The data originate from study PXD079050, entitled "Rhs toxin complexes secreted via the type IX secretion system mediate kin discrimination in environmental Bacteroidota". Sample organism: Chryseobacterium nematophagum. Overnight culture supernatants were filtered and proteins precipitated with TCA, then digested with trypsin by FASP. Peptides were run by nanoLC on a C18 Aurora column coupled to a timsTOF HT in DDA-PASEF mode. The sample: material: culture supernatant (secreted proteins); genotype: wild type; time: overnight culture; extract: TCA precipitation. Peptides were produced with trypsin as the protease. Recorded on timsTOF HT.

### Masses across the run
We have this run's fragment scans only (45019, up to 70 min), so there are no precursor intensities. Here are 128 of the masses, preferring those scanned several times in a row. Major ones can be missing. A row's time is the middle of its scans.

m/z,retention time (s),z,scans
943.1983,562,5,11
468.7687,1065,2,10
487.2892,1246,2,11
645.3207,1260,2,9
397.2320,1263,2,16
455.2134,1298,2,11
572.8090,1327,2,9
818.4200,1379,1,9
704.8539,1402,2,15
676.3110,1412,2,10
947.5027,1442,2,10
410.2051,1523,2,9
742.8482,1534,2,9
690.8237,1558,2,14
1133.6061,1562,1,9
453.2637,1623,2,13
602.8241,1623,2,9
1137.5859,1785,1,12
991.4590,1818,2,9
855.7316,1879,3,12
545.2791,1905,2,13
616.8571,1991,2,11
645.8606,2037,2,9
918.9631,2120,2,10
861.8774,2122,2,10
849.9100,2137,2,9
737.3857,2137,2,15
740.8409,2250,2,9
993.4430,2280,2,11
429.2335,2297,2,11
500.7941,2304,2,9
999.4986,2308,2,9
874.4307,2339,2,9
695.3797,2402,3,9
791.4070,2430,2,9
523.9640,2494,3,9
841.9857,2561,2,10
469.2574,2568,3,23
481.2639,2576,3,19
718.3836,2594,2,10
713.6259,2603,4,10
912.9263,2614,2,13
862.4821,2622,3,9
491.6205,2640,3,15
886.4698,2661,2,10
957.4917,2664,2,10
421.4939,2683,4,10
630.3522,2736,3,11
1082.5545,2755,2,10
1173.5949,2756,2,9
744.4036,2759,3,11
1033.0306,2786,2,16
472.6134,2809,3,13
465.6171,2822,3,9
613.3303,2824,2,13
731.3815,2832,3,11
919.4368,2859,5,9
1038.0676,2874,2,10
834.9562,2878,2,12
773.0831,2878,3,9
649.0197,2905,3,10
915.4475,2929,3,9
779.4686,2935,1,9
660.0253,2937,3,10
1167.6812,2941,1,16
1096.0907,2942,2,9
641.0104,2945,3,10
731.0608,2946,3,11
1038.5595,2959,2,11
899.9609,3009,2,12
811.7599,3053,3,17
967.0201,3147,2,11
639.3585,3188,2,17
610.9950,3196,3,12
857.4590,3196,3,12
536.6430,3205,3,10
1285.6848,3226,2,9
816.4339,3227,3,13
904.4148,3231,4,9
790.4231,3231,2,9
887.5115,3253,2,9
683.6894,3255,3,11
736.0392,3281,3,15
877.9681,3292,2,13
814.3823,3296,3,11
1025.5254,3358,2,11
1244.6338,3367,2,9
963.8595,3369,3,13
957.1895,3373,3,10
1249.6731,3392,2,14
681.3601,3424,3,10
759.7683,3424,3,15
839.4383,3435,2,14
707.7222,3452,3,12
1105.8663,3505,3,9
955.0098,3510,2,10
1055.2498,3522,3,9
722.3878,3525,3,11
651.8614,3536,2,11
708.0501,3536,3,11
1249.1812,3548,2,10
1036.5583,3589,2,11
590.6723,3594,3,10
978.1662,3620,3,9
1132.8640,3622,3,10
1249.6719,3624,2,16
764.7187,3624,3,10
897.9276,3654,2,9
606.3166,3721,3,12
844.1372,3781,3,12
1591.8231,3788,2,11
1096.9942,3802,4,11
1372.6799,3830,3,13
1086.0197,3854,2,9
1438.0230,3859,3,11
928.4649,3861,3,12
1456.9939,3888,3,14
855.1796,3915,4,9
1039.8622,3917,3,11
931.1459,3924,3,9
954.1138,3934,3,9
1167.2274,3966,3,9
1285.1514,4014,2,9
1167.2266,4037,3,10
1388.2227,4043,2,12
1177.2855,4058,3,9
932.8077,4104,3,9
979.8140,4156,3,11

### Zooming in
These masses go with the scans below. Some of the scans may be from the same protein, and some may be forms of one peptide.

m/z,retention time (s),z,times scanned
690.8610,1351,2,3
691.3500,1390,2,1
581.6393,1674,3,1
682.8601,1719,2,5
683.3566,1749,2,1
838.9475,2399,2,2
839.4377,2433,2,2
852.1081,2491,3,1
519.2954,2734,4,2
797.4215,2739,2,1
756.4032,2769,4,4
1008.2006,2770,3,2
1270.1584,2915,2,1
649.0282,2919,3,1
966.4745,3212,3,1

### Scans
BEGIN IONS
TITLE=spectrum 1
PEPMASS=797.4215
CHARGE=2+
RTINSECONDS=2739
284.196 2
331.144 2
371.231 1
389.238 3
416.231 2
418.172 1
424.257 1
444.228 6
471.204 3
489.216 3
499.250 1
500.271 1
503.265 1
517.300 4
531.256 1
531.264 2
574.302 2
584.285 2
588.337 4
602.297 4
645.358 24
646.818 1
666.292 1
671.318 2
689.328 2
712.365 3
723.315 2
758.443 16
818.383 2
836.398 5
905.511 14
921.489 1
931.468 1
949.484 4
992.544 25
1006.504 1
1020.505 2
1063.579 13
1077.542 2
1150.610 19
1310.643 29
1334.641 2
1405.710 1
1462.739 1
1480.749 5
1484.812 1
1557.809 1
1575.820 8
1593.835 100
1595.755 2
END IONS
Possible peptides: {"IGIC(+57.02)SASFLGAQEIK": 0.99}
Source protein: T9SS C-terminal target domain-containing protein (D1632_17680, A0A3M7L6A9)
Peaks accounted for: b3 (284.20); internal GIC(+57.02) (331.14); y3-H2O (371.23); y3 (389.24); a4 (416.23); b4 (444.23); y4-NH3 (500.27); a5 (503.27); y4 (517.30); b5 (531.26); a6 (574.30); b6-H2O (584.29); y5 (588.34); b6 (602.30); y6 (645.36); y12-H2O(2+) (646.82); b7-H2O (671.32); b7 (689.33); y13(2+) (712.37); y7 (758.44); b8-H2O (818.38); b8 (836.40); y8 (905.51); a9 (921.49); b9-H2O (931.47); b9 (949.48); y9 (992.54); b10 (1006.50); y10 (1063.58); b11 (1077.54); y11 (1150.61); y12 (1310.64); b13 (1334.64); y13-H2O (1405.71); y14-H2O (1462.74); y14 (1480.75); prec (1593.84)

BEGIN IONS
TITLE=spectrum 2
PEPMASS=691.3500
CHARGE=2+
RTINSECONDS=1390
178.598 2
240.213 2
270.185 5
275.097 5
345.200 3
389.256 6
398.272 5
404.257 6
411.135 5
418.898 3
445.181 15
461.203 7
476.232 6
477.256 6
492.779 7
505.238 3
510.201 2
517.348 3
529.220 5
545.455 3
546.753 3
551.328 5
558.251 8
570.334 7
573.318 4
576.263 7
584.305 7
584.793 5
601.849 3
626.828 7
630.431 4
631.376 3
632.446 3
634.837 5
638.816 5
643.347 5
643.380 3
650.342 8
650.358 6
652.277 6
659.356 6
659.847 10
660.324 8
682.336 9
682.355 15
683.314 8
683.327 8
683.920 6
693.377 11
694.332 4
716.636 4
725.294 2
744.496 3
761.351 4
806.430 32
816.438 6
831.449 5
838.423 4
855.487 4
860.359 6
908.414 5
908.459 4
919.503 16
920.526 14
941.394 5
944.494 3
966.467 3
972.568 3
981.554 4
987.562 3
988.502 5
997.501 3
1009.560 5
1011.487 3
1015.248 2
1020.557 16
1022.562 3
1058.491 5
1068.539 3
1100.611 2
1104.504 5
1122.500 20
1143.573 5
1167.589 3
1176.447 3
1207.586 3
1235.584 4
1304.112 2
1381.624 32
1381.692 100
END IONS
Possible peptides: {"DVM(+15.99)TISSKEN(+0.98)LK": 0.55, "another sequence or form": 0.45}
Source protein: T9SS C-terminal target domain-containing protein (D1632_17680, A0A3M7L6A9), if the peptide is right
Peaks accounted for: b4-H2O (445.18); b5-H2O (558.25); b5 (576.26); y10(2+) (584.31); prec-H2O(2+) (682.34); y7 (806.43); y8 (919.50); y9 (1020.56); b10-H2O (1104.50); b10 (1122.50); y10 (1167.59); a11 (1207.59); b11 (1235.58); prec (1381.69)

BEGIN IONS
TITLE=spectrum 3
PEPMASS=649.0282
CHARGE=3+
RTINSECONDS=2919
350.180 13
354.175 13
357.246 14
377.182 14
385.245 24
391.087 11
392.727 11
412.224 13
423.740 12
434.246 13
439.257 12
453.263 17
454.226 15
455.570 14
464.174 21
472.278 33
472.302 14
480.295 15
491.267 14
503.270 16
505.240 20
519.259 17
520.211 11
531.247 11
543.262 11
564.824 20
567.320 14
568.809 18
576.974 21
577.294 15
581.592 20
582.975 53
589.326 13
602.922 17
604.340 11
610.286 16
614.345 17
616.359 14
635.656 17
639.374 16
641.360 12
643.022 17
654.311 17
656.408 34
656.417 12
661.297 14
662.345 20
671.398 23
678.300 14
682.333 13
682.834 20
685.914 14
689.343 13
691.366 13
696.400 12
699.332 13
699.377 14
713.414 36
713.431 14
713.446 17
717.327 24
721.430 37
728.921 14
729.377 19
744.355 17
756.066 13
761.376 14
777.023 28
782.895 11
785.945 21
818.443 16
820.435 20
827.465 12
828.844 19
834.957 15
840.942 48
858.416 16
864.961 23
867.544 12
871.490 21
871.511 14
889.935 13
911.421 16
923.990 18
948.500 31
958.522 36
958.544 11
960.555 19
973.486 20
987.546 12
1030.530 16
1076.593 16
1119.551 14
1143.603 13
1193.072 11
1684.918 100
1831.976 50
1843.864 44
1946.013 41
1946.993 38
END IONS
Possible peptides: {"IFDEAGKLISSAPLEINK": 0.90}
Source protein: T9SS C-terminal target domain-containing protein (D1632_17680, A0A3M7L6A9)
Peaks accounted for: y7(2+) (392.73); y5 (616.36); prec-H2O(3+) (643.02); y6-NH3 (696.40); y6 (713.41); b7-NH3 (744.36); b7 (761.38); y8 (871.49); y9 (958.52); b9 (987.55); b11-H2O (1143.60); b16 (1684.92); y17 (1831.98)

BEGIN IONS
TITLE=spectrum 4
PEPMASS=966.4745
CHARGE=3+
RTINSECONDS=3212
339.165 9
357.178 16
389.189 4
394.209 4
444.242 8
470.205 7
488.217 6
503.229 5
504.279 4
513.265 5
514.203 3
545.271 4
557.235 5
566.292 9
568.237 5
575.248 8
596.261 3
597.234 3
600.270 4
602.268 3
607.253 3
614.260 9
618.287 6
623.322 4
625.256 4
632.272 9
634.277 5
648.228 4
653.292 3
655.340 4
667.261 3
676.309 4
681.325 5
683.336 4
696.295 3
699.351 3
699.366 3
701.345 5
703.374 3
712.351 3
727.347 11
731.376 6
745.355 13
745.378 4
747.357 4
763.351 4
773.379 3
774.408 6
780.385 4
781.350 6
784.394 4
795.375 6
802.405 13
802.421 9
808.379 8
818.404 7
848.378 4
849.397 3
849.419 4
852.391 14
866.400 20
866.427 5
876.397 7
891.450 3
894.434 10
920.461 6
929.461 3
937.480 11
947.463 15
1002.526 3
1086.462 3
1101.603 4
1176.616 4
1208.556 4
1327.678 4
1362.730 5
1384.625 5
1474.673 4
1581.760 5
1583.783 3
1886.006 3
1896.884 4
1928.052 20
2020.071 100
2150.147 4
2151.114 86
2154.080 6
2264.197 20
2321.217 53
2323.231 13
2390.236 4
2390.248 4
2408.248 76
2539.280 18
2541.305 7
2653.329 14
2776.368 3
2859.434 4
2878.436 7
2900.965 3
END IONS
Possible peptides: {"EVNM(+15.99)SGIMPGNYIISVETQTQTVNKK": 0.30, "another sequence or form": 0.70}
Source protein: a variant or close relative of T9SS C-terminal target domain-containing protein (D1632_17680, A0A3M7L6A9), if the peptide is right
Peaks accounted for: internal NYII (504.28); internal PGNYI (545.27); b7-CH4SO (683.34); y10 (1176.62); y12 (1362.73); y18 (2020.07); y19 (2151.11); y20 (2264.20); y21 (2321.22); y22-H2O (2390.24); y22 (2408.25)

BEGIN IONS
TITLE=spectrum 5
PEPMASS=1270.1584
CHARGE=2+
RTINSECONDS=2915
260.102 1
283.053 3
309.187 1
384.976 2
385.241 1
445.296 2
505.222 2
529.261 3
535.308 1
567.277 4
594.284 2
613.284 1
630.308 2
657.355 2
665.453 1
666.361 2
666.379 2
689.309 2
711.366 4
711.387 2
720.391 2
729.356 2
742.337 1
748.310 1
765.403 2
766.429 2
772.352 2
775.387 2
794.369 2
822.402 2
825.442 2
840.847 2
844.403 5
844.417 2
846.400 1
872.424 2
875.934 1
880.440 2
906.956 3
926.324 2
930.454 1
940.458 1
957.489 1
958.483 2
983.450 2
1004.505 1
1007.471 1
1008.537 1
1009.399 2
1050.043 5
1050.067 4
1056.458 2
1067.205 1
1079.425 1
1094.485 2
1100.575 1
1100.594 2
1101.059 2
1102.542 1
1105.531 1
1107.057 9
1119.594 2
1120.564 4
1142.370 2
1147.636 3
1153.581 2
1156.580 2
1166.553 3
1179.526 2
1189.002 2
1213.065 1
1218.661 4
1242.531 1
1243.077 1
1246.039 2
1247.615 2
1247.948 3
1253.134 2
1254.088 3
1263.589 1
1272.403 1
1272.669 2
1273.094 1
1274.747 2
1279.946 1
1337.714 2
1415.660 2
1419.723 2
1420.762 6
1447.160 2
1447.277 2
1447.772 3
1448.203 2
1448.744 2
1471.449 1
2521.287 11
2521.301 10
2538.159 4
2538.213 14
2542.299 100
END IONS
Possible peptides: {"NIVN(+0.98)STVDIYPSQVKDVMTISSK": 0.80, "another sequence or form": 0.20}
Source protein: T9SS C-terminal target domain-containing protein (D1632_17680, A0A3M7L6A9), if the peptide is right
Peaks accounted for: b3-H2O (309.19); b5 (529.26); y5 (535.31); b6-NH3 (613.28); b6 (630.31); y6 (666.36); b7-H2O (711.37); y7 (765.40); b8 (844.40); y8 (880.44); b9-NH3 (940.46); b9 (957.49); y9 (1008.54); b20-H2O(2+) (1101.06); b10-H2O (1102.54); y20(2+) (1107.06); b10 (1120.56); b21(2+) (1153.58); y21(2+) (1156.58); y11-NH3 (1218.66); b13-NH3 (1415.66); y13 (1419.72)

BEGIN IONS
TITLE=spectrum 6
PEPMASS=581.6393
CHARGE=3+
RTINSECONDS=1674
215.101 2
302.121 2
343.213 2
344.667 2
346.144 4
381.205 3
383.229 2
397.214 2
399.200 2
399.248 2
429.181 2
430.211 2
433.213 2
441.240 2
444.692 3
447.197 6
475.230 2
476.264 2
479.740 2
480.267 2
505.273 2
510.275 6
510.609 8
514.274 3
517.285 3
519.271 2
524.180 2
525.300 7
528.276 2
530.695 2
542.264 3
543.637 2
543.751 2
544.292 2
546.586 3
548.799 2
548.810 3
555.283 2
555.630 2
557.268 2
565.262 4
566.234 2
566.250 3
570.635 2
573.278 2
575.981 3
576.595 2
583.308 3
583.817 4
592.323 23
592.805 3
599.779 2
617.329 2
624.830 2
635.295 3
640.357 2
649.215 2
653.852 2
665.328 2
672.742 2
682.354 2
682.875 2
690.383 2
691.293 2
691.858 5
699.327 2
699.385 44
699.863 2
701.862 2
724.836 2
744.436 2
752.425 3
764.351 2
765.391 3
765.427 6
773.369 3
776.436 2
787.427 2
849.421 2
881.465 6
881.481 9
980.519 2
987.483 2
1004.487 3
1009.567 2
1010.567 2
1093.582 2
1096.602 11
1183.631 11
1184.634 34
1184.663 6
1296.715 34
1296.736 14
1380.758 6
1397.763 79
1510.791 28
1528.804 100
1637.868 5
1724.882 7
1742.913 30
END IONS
Possible peptides: {"DVMTISSKENLKSYK": 0.99}
Source protein: T9SS C-terminal target domain-containing protein (D1632_17680, A0A3M7L6A9)
Peaks accounted for: b2 (215.10); b3 (346.14); y3 (397.21); b4-H2O (429.18); internal MTIS (433.21); y7(2+) (441.24); b4 (447.20); y13(3+) (510.28); y13(3+)+i (510.61); y4 (525.30); b5-H2O (542.26); y9(2+) (548.80); y10-H2O(2+) (583.31); y10(2+) (592.32); y11-NH3(2+) (640.36); b12-NH3(2+) (665.33); y12-H2O(2+) (690.38); y12(2+) (699.39); y6 (752.43); y7 (881.47); y8 (1009.57); y8+i (1010.57); y9 (1096.60); y10 (1183.63); y11 (1296.72); y12-NH3 (1380.76); y12 (1397.76); y13-H2O (1510.79); y13 (1528.80)

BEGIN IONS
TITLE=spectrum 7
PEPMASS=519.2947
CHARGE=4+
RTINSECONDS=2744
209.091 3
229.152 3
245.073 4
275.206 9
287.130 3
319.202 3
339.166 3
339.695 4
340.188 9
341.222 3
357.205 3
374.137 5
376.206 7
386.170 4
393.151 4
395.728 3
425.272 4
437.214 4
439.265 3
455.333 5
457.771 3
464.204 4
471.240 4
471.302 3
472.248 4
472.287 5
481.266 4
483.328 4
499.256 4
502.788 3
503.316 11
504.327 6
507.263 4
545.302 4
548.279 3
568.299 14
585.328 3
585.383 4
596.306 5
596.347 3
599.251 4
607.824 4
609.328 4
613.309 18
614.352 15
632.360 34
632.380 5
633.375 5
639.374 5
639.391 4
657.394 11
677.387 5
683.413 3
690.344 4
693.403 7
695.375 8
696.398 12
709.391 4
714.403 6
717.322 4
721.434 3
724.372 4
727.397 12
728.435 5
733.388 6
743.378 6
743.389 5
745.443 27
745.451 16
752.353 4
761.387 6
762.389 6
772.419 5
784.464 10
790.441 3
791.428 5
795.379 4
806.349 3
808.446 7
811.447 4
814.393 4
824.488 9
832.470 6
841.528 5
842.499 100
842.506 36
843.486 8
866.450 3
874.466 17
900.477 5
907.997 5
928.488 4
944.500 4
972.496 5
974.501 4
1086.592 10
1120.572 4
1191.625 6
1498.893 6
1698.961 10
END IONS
Against scan 3, this peptide measures about 129.09 Da heavier. Shared peaks include scan 3's b7. Shifted by that mass: that scan's y5 to 745.44 (y6 here), y6 to 842.50 (y7 here).
Possible peptides: {"IFDEAGKLISSAPLEIN(+0.98)KK": 0.90}
Source protein: T9SS C-terminal target domain-containing protein (D1632_17680, A0A3M7L6A9)
Peaks accounted for: y2 (275.21); internal PLE (340.19); y4 (503.32); internal PLEIN(+0.98) (568.30); b12-H2O(2+) (607.82); y5-H2O (614.35); y5 (632.36); y12(2+) (657.39); y13(2+) (721.43); a7 (733.39); b7-H2O (743.38); y6 (745.44); b7 (761.39); y7-H2O (824.49); y7 (842.50); b8 (874.47); b17(2+) (900.48); y14 (1498.89); y16 (1698.96)

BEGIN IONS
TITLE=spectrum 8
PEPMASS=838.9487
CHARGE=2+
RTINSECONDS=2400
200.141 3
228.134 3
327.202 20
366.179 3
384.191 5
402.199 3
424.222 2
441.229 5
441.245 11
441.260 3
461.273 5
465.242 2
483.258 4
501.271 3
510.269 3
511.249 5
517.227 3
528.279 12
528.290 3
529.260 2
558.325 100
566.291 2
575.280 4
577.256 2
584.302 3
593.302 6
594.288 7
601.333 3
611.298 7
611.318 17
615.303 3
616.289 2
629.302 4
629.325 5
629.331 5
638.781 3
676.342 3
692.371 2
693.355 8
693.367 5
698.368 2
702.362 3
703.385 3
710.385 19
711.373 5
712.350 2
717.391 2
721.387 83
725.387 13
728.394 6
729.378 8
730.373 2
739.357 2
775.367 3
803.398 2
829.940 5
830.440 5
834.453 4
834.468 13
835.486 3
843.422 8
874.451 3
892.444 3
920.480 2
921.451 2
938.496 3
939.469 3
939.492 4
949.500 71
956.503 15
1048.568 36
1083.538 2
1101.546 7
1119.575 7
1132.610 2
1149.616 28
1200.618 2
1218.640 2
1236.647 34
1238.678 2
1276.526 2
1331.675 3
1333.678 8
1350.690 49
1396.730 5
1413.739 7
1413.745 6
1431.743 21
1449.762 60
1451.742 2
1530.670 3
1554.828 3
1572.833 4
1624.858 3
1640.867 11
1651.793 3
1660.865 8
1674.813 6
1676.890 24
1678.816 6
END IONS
Possible peptides: {"NIVNSTVDIYPSQVK": 0.99}
Source protein: T9SS C-terminal target domain-containing protein (D1632_17680, A0A3M7L6A9)
Peaks accounted for: a2 (200.14); b2 (228.13); b3 (327.20); internal VNST (402.20); b4-NH3 (424.22); b4 (441.25); y4 (461.27); b5-H2O (510.27); b5-NH3 (511.25); b5 (528.28); y5 (558.33); a6 (601.33); b6-H2O (611.32); b6 (629.33); y6-H2O (703.39); b7-H2O (710.39); b7-NH3 (711.37); y6 (721.39); y13(2+) (725.39); b7 (728.39); prec-H2O(2+) (829.94); prec-NH3(2+) (830.44); y7 (834.47); b8 (843.42); b9-H2O (938.50); b9-NH3 (939.47); y8 (949.50); b9 (956.50); y9 (1048.57); b10 (1119.58); y10 (1149.62); y11-H2O (1218.64); y11 (1236.65); y12-NH3 (1333.68); y12 (1350.69); y13-H2O (1431.74); y13 (1449.76); prec (1676.89)

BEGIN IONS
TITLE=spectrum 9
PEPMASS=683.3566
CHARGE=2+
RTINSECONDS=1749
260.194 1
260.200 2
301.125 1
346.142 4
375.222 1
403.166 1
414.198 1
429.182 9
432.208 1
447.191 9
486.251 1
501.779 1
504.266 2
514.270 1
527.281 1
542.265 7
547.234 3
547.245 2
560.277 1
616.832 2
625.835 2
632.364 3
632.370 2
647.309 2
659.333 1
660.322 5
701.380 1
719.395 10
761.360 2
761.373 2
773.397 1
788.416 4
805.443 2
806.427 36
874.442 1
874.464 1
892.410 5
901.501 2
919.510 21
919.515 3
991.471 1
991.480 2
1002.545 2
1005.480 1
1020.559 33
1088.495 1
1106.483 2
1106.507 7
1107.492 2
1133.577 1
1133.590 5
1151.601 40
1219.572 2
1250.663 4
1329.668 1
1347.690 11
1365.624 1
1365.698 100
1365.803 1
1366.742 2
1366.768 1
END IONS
Against scan 6, this peptide measures about 377.20 Da lighter. Recurring here: that scan's b3 and b4. Shifted by that mass: scan 6's y6 to 375.22 (y3 here), y7 to 504.27 (y4 here), y8 to 632.36 (y5 here), y9 to 719.40 (y6 here), y10 to 806.43 (y7 here).
Possible peptides: {"DVMTISSKEN(+0.98)LK": 0.99}
Source protein: T9SS C-terminal target domain-containing protein (D1632_17680, A0A3M7L6A9)
Peaks accounted for: y2 (260.19); b3 (346.14); y3 (375.22); b4-H2O (429.18); internal SSKE (432.21); b4 (447.19); y4-H2O (486.25); y9-H2O(2+) (501.78); y4 (504.27); b5-H2O (542.27); b5 (560.28); y11-H2O(2+) (616.83); y11(2+) (625.84); y5 (632.36); b6 (647.31); y6-H2O (701.38); y6 (719.40); y7-H2O (788.42); y7 (806.43); y8-H2O (901.50); y8 (919.51); b9 (991.48); y9-H2O (1002.55); y9 (1020.56); b10-H2O (1088.50); b10 (1106.51); y10-H2O (1133.59); y10 (1151.60); b11 (1219.57); y11 (1250.66); prec (1365.70)

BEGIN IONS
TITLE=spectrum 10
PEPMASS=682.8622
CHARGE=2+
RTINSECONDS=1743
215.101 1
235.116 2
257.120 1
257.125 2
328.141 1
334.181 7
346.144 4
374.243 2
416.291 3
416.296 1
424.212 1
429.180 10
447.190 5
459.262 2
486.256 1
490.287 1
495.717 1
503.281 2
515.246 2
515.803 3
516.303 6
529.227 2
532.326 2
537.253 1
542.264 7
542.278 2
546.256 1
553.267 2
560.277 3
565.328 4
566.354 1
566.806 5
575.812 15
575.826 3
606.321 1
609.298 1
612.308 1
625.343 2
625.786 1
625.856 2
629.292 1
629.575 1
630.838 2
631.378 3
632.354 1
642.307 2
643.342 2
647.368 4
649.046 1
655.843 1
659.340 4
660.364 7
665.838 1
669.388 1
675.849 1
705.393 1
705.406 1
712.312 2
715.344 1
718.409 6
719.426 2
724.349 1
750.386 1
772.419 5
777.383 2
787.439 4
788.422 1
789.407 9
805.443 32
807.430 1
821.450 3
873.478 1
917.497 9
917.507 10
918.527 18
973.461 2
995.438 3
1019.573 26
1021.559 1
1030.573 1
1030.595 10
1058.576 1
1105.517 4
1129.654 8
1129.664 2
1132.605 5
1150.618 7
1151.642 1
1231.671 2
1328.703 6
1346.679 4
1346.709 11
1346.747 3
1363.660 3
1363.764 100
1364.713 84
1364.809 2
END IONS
Relative to scan 9, this peptide measures about 0.99 Da lighter. Recurring here: that scan's b3, b4 and b5. Moved by the same mass: scan 9's b10 to 1105.52, y3 to 374.24, y4 to 503.28, y5 to 631.38, y6 to 718.41.
Possible peptides: {"DVMTISSKENLK": 0.99}
Source protein: T9SS C-terminal target domain-containing protein (D1632_17680, A0A3M7L6A9)
Peaks accounted for: b2 (215.10); b3 (346.14); y3 (374.24); b4-H2O (429.18); b4 (447.19); y4-NH3 (486.26); y4 (503.28); b5-H2O (542.26); b10(2+) (553.27); b5 (560.28); y10-H2O(2+) (566.81); y10(2+) (575.81); y11(2+) (625.34); b6-H2O (629.29); y5 (631.38); y6 (718.41); y7-H2O (787.44); y7-NH3 (788.42); y7 (805.44); y8 (918.53); b9-H2O (973.46); y9 (1019.57); b10 (1105.52); y10-H2O (1132.61); y10 (1150.62); y11-H2O (1231.67); prec (1364.71)

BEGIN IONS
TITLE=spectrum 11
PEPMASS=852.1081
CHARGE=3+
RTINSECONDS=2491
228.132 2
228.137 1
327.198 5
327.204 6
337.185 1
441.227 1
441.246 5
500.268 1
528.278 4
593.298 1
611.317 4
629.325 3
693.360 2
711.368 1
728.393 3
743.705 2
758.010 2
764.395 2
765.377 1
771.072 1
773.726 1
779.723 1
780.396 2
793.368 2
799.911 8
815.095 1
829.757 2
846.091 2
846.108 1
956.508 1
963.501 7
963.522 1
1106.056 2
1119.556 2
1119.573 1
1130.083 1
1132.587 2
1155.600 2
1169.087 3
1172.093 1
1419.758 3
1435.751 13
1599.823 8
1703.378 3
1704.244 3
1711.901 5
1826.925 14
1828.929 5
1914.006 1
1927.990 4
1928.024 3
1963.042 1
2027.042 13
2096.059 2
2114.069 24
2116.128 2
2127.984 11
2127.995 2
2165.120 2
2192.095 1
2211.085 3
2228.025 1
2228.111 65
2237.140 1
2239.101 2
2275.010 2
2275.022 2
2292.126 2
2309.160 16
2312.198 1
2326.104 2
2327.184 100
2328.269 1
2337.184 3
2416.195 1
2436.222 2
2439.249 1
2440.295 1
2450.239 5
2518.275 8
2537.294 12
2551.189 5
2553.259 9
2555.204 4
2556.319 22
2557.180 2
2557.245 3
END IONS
Against scan 8, this peptide measures about 877.42 Da heavier. Recurring here: that scan's b2, b3, b4, b5, b6, b7, b9 and b10. Shifted by that mass: scan 8's y5 to 1435.75 (y13 here), y7 to 1711.90 (y15 here), y8 to 1826.93 (y16 here), y10 to 2027.04 (y18 here), y11 to 2114.07 (y19 here).
Possible peptides: {"NIVNSTVDIYPSQVKDVM(+15.99)TISSK": 0.90}
Source protein: T9SS C-terminal target domain-containing protein (D1632_17680, A0A3M7L6A9)
Peaks accounted for: b2 (228.14); b3 (327.20); b4 (441.25); b5 (528.28); b6-H2O (611.32); b6 (629.33); b7-NH3 (711.37); b7 (728.39); y7-NH3 (764.40); y14(2+) (799.91); prec-H2O(3+) (846.11); b9 (956.51); y17(2+) (963.50); y20-NH3(2+) (1106.06); b10 (1119.57); y13 (1435.75); y15 (1711.90); y16 (1826.93); y18-CH4SO (1963.04); y18 (2027.04); y19-H2O (2096.06); y19 (2114.07); y20-NH3 (2211.09); y20 (2228.11); y21-H2O (2309.16); y21 (2327.18); y22 (2440.30)

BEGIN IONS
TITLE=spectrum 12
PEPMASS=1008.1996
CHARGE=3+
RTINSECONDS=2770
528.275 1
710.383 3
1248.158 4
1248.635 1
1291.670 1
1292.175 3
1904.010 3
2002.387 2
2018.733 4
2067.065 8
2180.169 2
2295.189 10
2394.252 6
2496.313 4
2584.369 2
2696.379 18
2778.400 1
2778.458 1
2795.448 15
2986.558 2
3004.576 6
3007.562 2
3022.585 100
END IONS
Relative to scan 8, the neutral mass is about 1345.69 Da heavier. Recurring here: that scan's b5. Shifted by that mass: that scan's y5 to 1904.01 (y17 here), y6 to 2067.07 (y18 here), y7 to 2180.17 (y19 here), y8 to 2295.19 (y20 here), y9 to 2394.25 (y21 here).
Possible peptides: {"NIVNSTVDIYPSQVKDVMTISSKENLK": 0.90}
Source protein: T9SS C-terminal target domain-containing protein (D1632_17680, A0A3M7L6A9)
Peaks accounted for: b5 (528.28); b7-H2O (710.38); y22(2+) (1248.16); y23(2+) (1291.67); y17 (1904.01); y18 (2067.07); y19 (2180.17); y20 (2295.19); y21 (2394.25); y24 (2696.38); y25-NH3 (2778.40); y25 (2795.45); prec (3022.59)

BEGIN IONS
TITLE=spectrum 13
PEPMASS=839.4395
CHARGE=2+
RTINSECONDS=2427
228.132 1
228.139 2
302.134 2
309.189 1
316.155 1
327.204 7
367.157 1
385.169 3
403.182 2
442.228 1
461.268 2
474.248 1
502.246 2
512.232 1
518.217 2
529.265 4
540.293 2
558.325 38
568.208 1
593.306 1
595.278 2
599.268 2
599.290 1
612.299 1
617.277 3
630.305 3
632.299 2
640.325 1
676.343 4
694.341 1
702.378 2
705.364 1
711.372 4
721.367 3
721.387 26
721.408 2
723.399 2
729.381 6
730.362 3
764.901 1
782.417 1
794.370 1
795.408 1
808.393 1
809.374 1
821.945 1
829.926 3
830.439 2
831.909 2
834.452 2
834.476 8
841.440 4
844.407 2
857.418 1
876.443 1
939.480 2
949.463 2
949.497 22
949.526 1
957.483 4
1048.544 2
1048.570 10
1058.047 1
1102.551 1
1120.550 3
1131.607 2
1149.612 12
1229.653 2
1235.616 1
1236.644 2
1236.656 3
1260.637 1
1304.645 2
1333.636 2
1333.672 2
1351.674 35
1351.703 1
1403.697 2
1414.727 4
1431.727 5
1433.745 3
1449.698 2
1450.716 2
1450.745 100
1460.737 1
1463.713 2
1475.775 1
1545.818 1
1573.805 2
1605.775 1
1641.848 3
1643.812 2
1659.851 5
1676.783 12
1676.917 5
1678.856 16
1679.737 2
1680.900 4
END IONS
Compared with scan 8, the neutral mass is about 0.98 Da heavier. Recurring here: scan 8's y4, y5, y6, y7, y8, y9, y10 and y11. Moved by the same mass: scan 8's b4 to 442.23, b5 to 529.27, b6 to 630.31, b7 to 729.38, b8 to 844.41.
Possible peptides: {"NIVN(+0.98)STVDIYPSQVK": 0.99}
Source protein: T9SS C-terminal target domain-containing protein (D1632_17680, A0A3M7L6A9)
Peaks accounted for: b2 (228.13); internal VN(+0.98)S (302.13); b3-H2O (309.19); b3 (327.20); internal VN(+0.98)ST (403.18); b4 (442.23); y4 (461.27); b5-NH3 (512.23); b5 (529.27); y5 (558.33); b6-H2O (612.30); b6 (630.31); y12(2+) (676.34); b7-H2O (711.37); y6 (721.39); b7 (729.38); y14(2+) (782.42); prec-H2O(2+) (830.44); y7 (834.48); b8 (844.41); b9-H2O (939.48); y8 (949.50); b9 (957.48); y9 (1048.57); b10-H2O (1102.55); b10 (1120.55); y10-H2O (1131.61); y10 (1149.61); y11 (1236.64); b12 (1304.65); y12-H2O (1333.67); y12 (1351.67); y13 (1450.75); y14-H2O (1545.82)

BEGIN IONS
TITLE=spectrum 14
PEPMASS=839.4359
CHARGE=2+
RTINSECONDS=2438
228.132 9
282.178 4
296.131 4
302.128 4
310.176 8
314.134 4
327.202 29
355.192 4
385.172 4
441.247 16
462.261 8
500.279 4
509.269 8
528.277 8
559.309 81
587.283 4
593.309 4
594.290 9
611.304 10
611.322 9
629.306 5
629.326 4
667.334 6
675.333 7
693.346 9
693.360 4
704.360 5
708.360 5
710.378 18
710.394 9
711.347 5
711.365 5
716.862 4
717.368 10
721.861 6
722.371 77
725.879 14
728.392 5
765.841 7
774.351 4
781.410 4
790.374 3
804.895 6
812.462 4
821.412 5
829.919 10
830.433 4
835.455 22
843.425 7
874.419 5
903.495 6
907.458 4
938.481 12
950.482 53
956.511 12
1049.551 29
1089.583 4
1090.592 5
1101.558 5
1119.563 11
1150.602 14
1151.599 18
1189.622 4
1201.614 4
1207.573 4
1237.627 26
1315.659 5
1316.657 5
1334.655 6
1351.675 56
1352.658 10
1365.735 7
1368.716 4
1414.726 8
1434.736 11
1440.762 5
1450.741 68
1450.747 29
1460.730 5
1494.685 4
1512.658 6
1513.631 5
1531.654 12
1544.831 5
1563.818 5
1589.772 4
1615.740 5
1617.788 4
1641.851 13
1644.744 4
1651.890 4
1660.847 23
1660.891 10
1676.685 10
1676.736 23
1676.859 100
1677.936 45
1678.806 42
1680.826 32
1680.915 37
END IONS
The same precursor as scan 13 and at about the same time. A modification may sit on another residue here, which would move the fragments between the two sites. Shared peaks include scan 13's b2, b3, y12 and y13.
Possible peptides: {"NIVNSTVDIYPSQ(+0.98)VK": 0.95}
Source protein: T9SS C-terminal target domain-containing protein (D1632_17680, A0A3M7L6A9)
Peaks accounted for: b2 (228.13); b3-NH3 (310.18); internal PSQ(+0.98) (314.13); b3 (327.20); b4 (441.25); y4 (462.26); a5 (500.28); b5 (528.28); y5 (559.31); b6 (629.33); y12-H2O(2+) (667.33); y6-H2O (704.36); b7-H2O (710.38); b7-NH3 (711.37); y13-H2O(2+) (716.86); y13-NH3(2+) (717.37); y6 (722.37); y13(2+) (725.88); b7 (728.39); prec-H2O(2+) (830.43); y7 (835.46); b8 (843.43); y8 (950.48); b9 (956.51); y9 (1049.55); b10-H2O (1101.56); b10 (1119.56); y10 (1150.60); y10+i (1151.60); y11 (1237.63); y12-NH3 (1334.66); y12 (1351.68); y13 (1450.74); y14 (1563.82)

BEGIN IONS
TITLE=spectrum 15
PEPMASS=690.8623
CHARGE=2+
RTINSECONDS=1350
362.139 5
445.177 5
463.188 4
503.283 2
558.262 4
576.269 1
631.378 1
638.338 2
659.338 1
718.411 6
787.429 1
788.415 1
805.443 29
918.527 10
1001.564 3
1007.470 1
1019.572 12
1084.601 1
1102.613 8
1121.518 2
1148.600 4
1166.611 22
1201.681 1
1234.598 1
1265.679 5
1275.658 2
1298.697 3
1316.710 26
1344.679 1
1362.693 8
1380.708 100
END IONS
Relative to scan 10, the neutral mass is about 16.00 Da heavier. The peaks in common include scan 10's y4, y5, y6, y7, y8 and y9. Shifted by that mass: that scan's b3 to 362.14, b4 to 463.19, b5 to 576.27, b10 to 1121.52, y10 to 1166.61.
Possible peptides: {"DVM(+15.99)TISSKENLK": 0.99}
Source protein: T9SS C-terminal target domain-containing protein (D1632_17680, A0A3M7L6A9)
Peaks accounted for: b3 (362.14); b4-H2O (445.18); b4 (463.19); y4 (503.28); b5-H2O (558.26); b5 (576.27); y5 (631.38); y6 (718.41); y7-H2O (787.43); y7-NH3 (788.42); y7 (805.44); y8 (918.53); y9-H2O (1001.56); b9 (1007.47); y9 (1019.57); y10-CH4SO (1102.61); b10 (1121.52); y10-H2O (1148.60); y10 (1166.61); y11-CH4SO (1201.68); b11 (1234.60); y11 (1265.68); prec (1380.71)

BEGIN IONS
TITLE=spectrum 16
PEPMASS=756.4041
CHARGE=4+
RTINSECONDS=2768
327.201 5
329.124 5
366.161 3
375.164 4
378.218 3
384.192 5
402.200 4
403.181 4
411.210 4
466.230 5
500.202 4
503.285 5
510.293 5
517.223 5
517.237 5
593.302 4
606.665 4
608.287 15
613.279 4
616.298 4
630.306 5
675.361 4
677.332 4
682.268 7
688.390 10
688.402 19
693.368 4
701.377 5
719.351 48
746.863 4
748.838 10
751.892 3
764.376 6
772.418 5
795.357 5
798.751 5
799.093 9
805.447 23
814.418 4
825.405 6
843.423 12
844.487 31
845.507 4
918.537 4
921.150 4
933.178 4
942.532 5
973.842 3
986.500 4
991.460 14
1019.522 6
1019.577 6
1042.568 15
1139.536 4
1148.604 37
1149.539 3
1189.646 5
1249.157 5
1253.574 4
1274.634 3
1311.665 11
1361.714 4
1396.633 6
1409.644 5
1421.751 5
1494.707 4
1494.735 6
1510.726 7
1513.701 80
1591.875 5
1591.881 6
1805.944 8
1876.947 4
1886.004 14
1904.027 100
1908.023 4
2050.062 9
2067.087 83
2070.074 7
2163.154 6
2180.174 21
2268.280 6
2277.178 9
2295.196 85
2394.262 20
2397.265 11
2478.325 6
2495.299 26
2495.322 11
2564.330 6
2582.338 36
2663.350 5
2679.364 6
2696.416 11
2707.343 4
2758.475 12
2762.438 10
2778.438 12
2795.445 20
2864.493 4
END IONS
Same neutral mass as scan 12, at another charge and at about the same time. Shared peaks include scan 12's y17, y18, y19, y20, y21, y24 and y25.
Possible peptides: {"NIVNSTVDIYPSQVKDVMTISSKENLK": 0.99}
Source protein: T9SS C-terminal target domain-containing protein (D1632_17680, A0A3M7L6A9)
Peaks accounted for: b3 (327.20); internal VNST (402.20); internal STVD (403.18); y4 (503.29); y9(2+) (510.29); y6-NH3 (701.38); prec-H2O(4+) (751.89); y21(3+) (798.75); y7 (805.45); b8-H2O (825.41); b8 (843.42); y8 (918.54); y9 (1019.58); y14 (1591.88); y17-H2O (1886.00); y17 (1904.03); y18-NH3 (2050.06); y18 (2067.09); y19-NH3 (2163.15); y19 (2180.17); y20-H2O (2277.18); y20 (2295.20); y21 (2394.26); y22-NH3 (2478.33); y22 (2495.30); y23-H2O (2564.33); y23 (2582.34); y24-NH3 (2679.36); y24 (2696.42); y25-NH3 (2778.44); y25 (2795.45)
Probable co-eluting peptide: PYNFC(+57.02)LPSLSC(+57.02)R, charge 2, m/z 757.35; its peaks: b5 (682.27); y6 (719.35); b6 (795.36); y9 (1139.54); y10 (1253.57)

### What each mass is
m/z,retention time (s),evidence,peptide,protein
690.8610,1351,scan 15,DVM(+15.99)TISSKENLK,T9SS C-terminal target domain-containing protein (A0A3M7L6A9)
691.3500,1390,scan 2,DVM(+15.99)TISSKEN(+0.98)LK (uncertain),"T9SS C-terminal target domain-containing protein (A0A3M7L6A9), if the peptide is right"
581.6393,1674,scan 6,DVMTISSKENLKSYK,T9SS C-terminal target domain-containing protein (A0A3M7L6A9)
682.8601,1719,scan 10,DVMTISSKENLK,T9SS C-terminal target domain-containing protein (A0A3M7L6A9)
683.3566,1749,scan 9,DVMTISSKEN(+0.98)LK,T9SS C-terminal target domain-containing protein (A0A3M7L6A9)
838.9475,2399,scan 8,NIVNSTVDIYPSQVK,T9SS C-terminal target domain-containing protein (A0A3M7L6A9)
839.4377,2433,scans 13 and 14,NIVN(+0.98)STVDIYPSQVK,T9SS C-terminal target domain-containing protein (A0A3M7L6A9)
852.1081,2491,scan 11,NIVNSTVDIYPSQVKDVM(+15.99)TISSK,T9SS C-terminal target domain-containing protein (A0A3M7L6A9)
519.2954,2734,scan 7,IFDEAGKLISSAPLEIN(+0.98)KK,T9SS C-terminal target domain-containing protein (A0A3M7L6A9)
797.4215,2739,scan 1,IGIC(+57.02)SASFLGAQEIK,T9SS C-terminal target domain-containing protein (A0A3M7L6A9)
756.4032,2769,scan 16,NIVNSTVDIYPSQVKDVMTISSKENLK,T9SS C-terminal target domain-containing protein (A0A3M7L6A9)
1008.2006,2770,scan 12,NIVNSTVDIYPSQVKDVMTISSKENLK,T9SS C-terminal target domain-containing protein (A0A3M7L6A9)
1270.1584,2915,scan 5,NIVN(+0.98)STVDIYPSQVKDVMTISSK (uncertain),"T9SS C-terminal target domain-containing protein (A0A3M7L6A9), if the peptide is right"
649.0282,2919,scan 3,IFDEAGKLISSAPLEINK,T9SS C-terminal target domain-containing protein (A0A3M7L6A9)
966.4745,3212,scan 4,EVNM(+15.99)SGIMPGNYIISVETQTQTVNKK (only a guess),"a variant or close relative of T9SS C-terminal target domain-containing protein (A0A3M7L6A9), if the peptide is right"

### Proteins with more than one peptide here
- Scans 1, 3, 6, 7, 8, 9, 10, 11, 12, 13, 14, 15 and 16: 8 peptides of T9SS C-terminal target domain-containing protein (D1632_17680, A0A3M7L6A9). These scans cover residues 187-250 of its 280 residues. Scans 2, 4 and 5 may belong here too.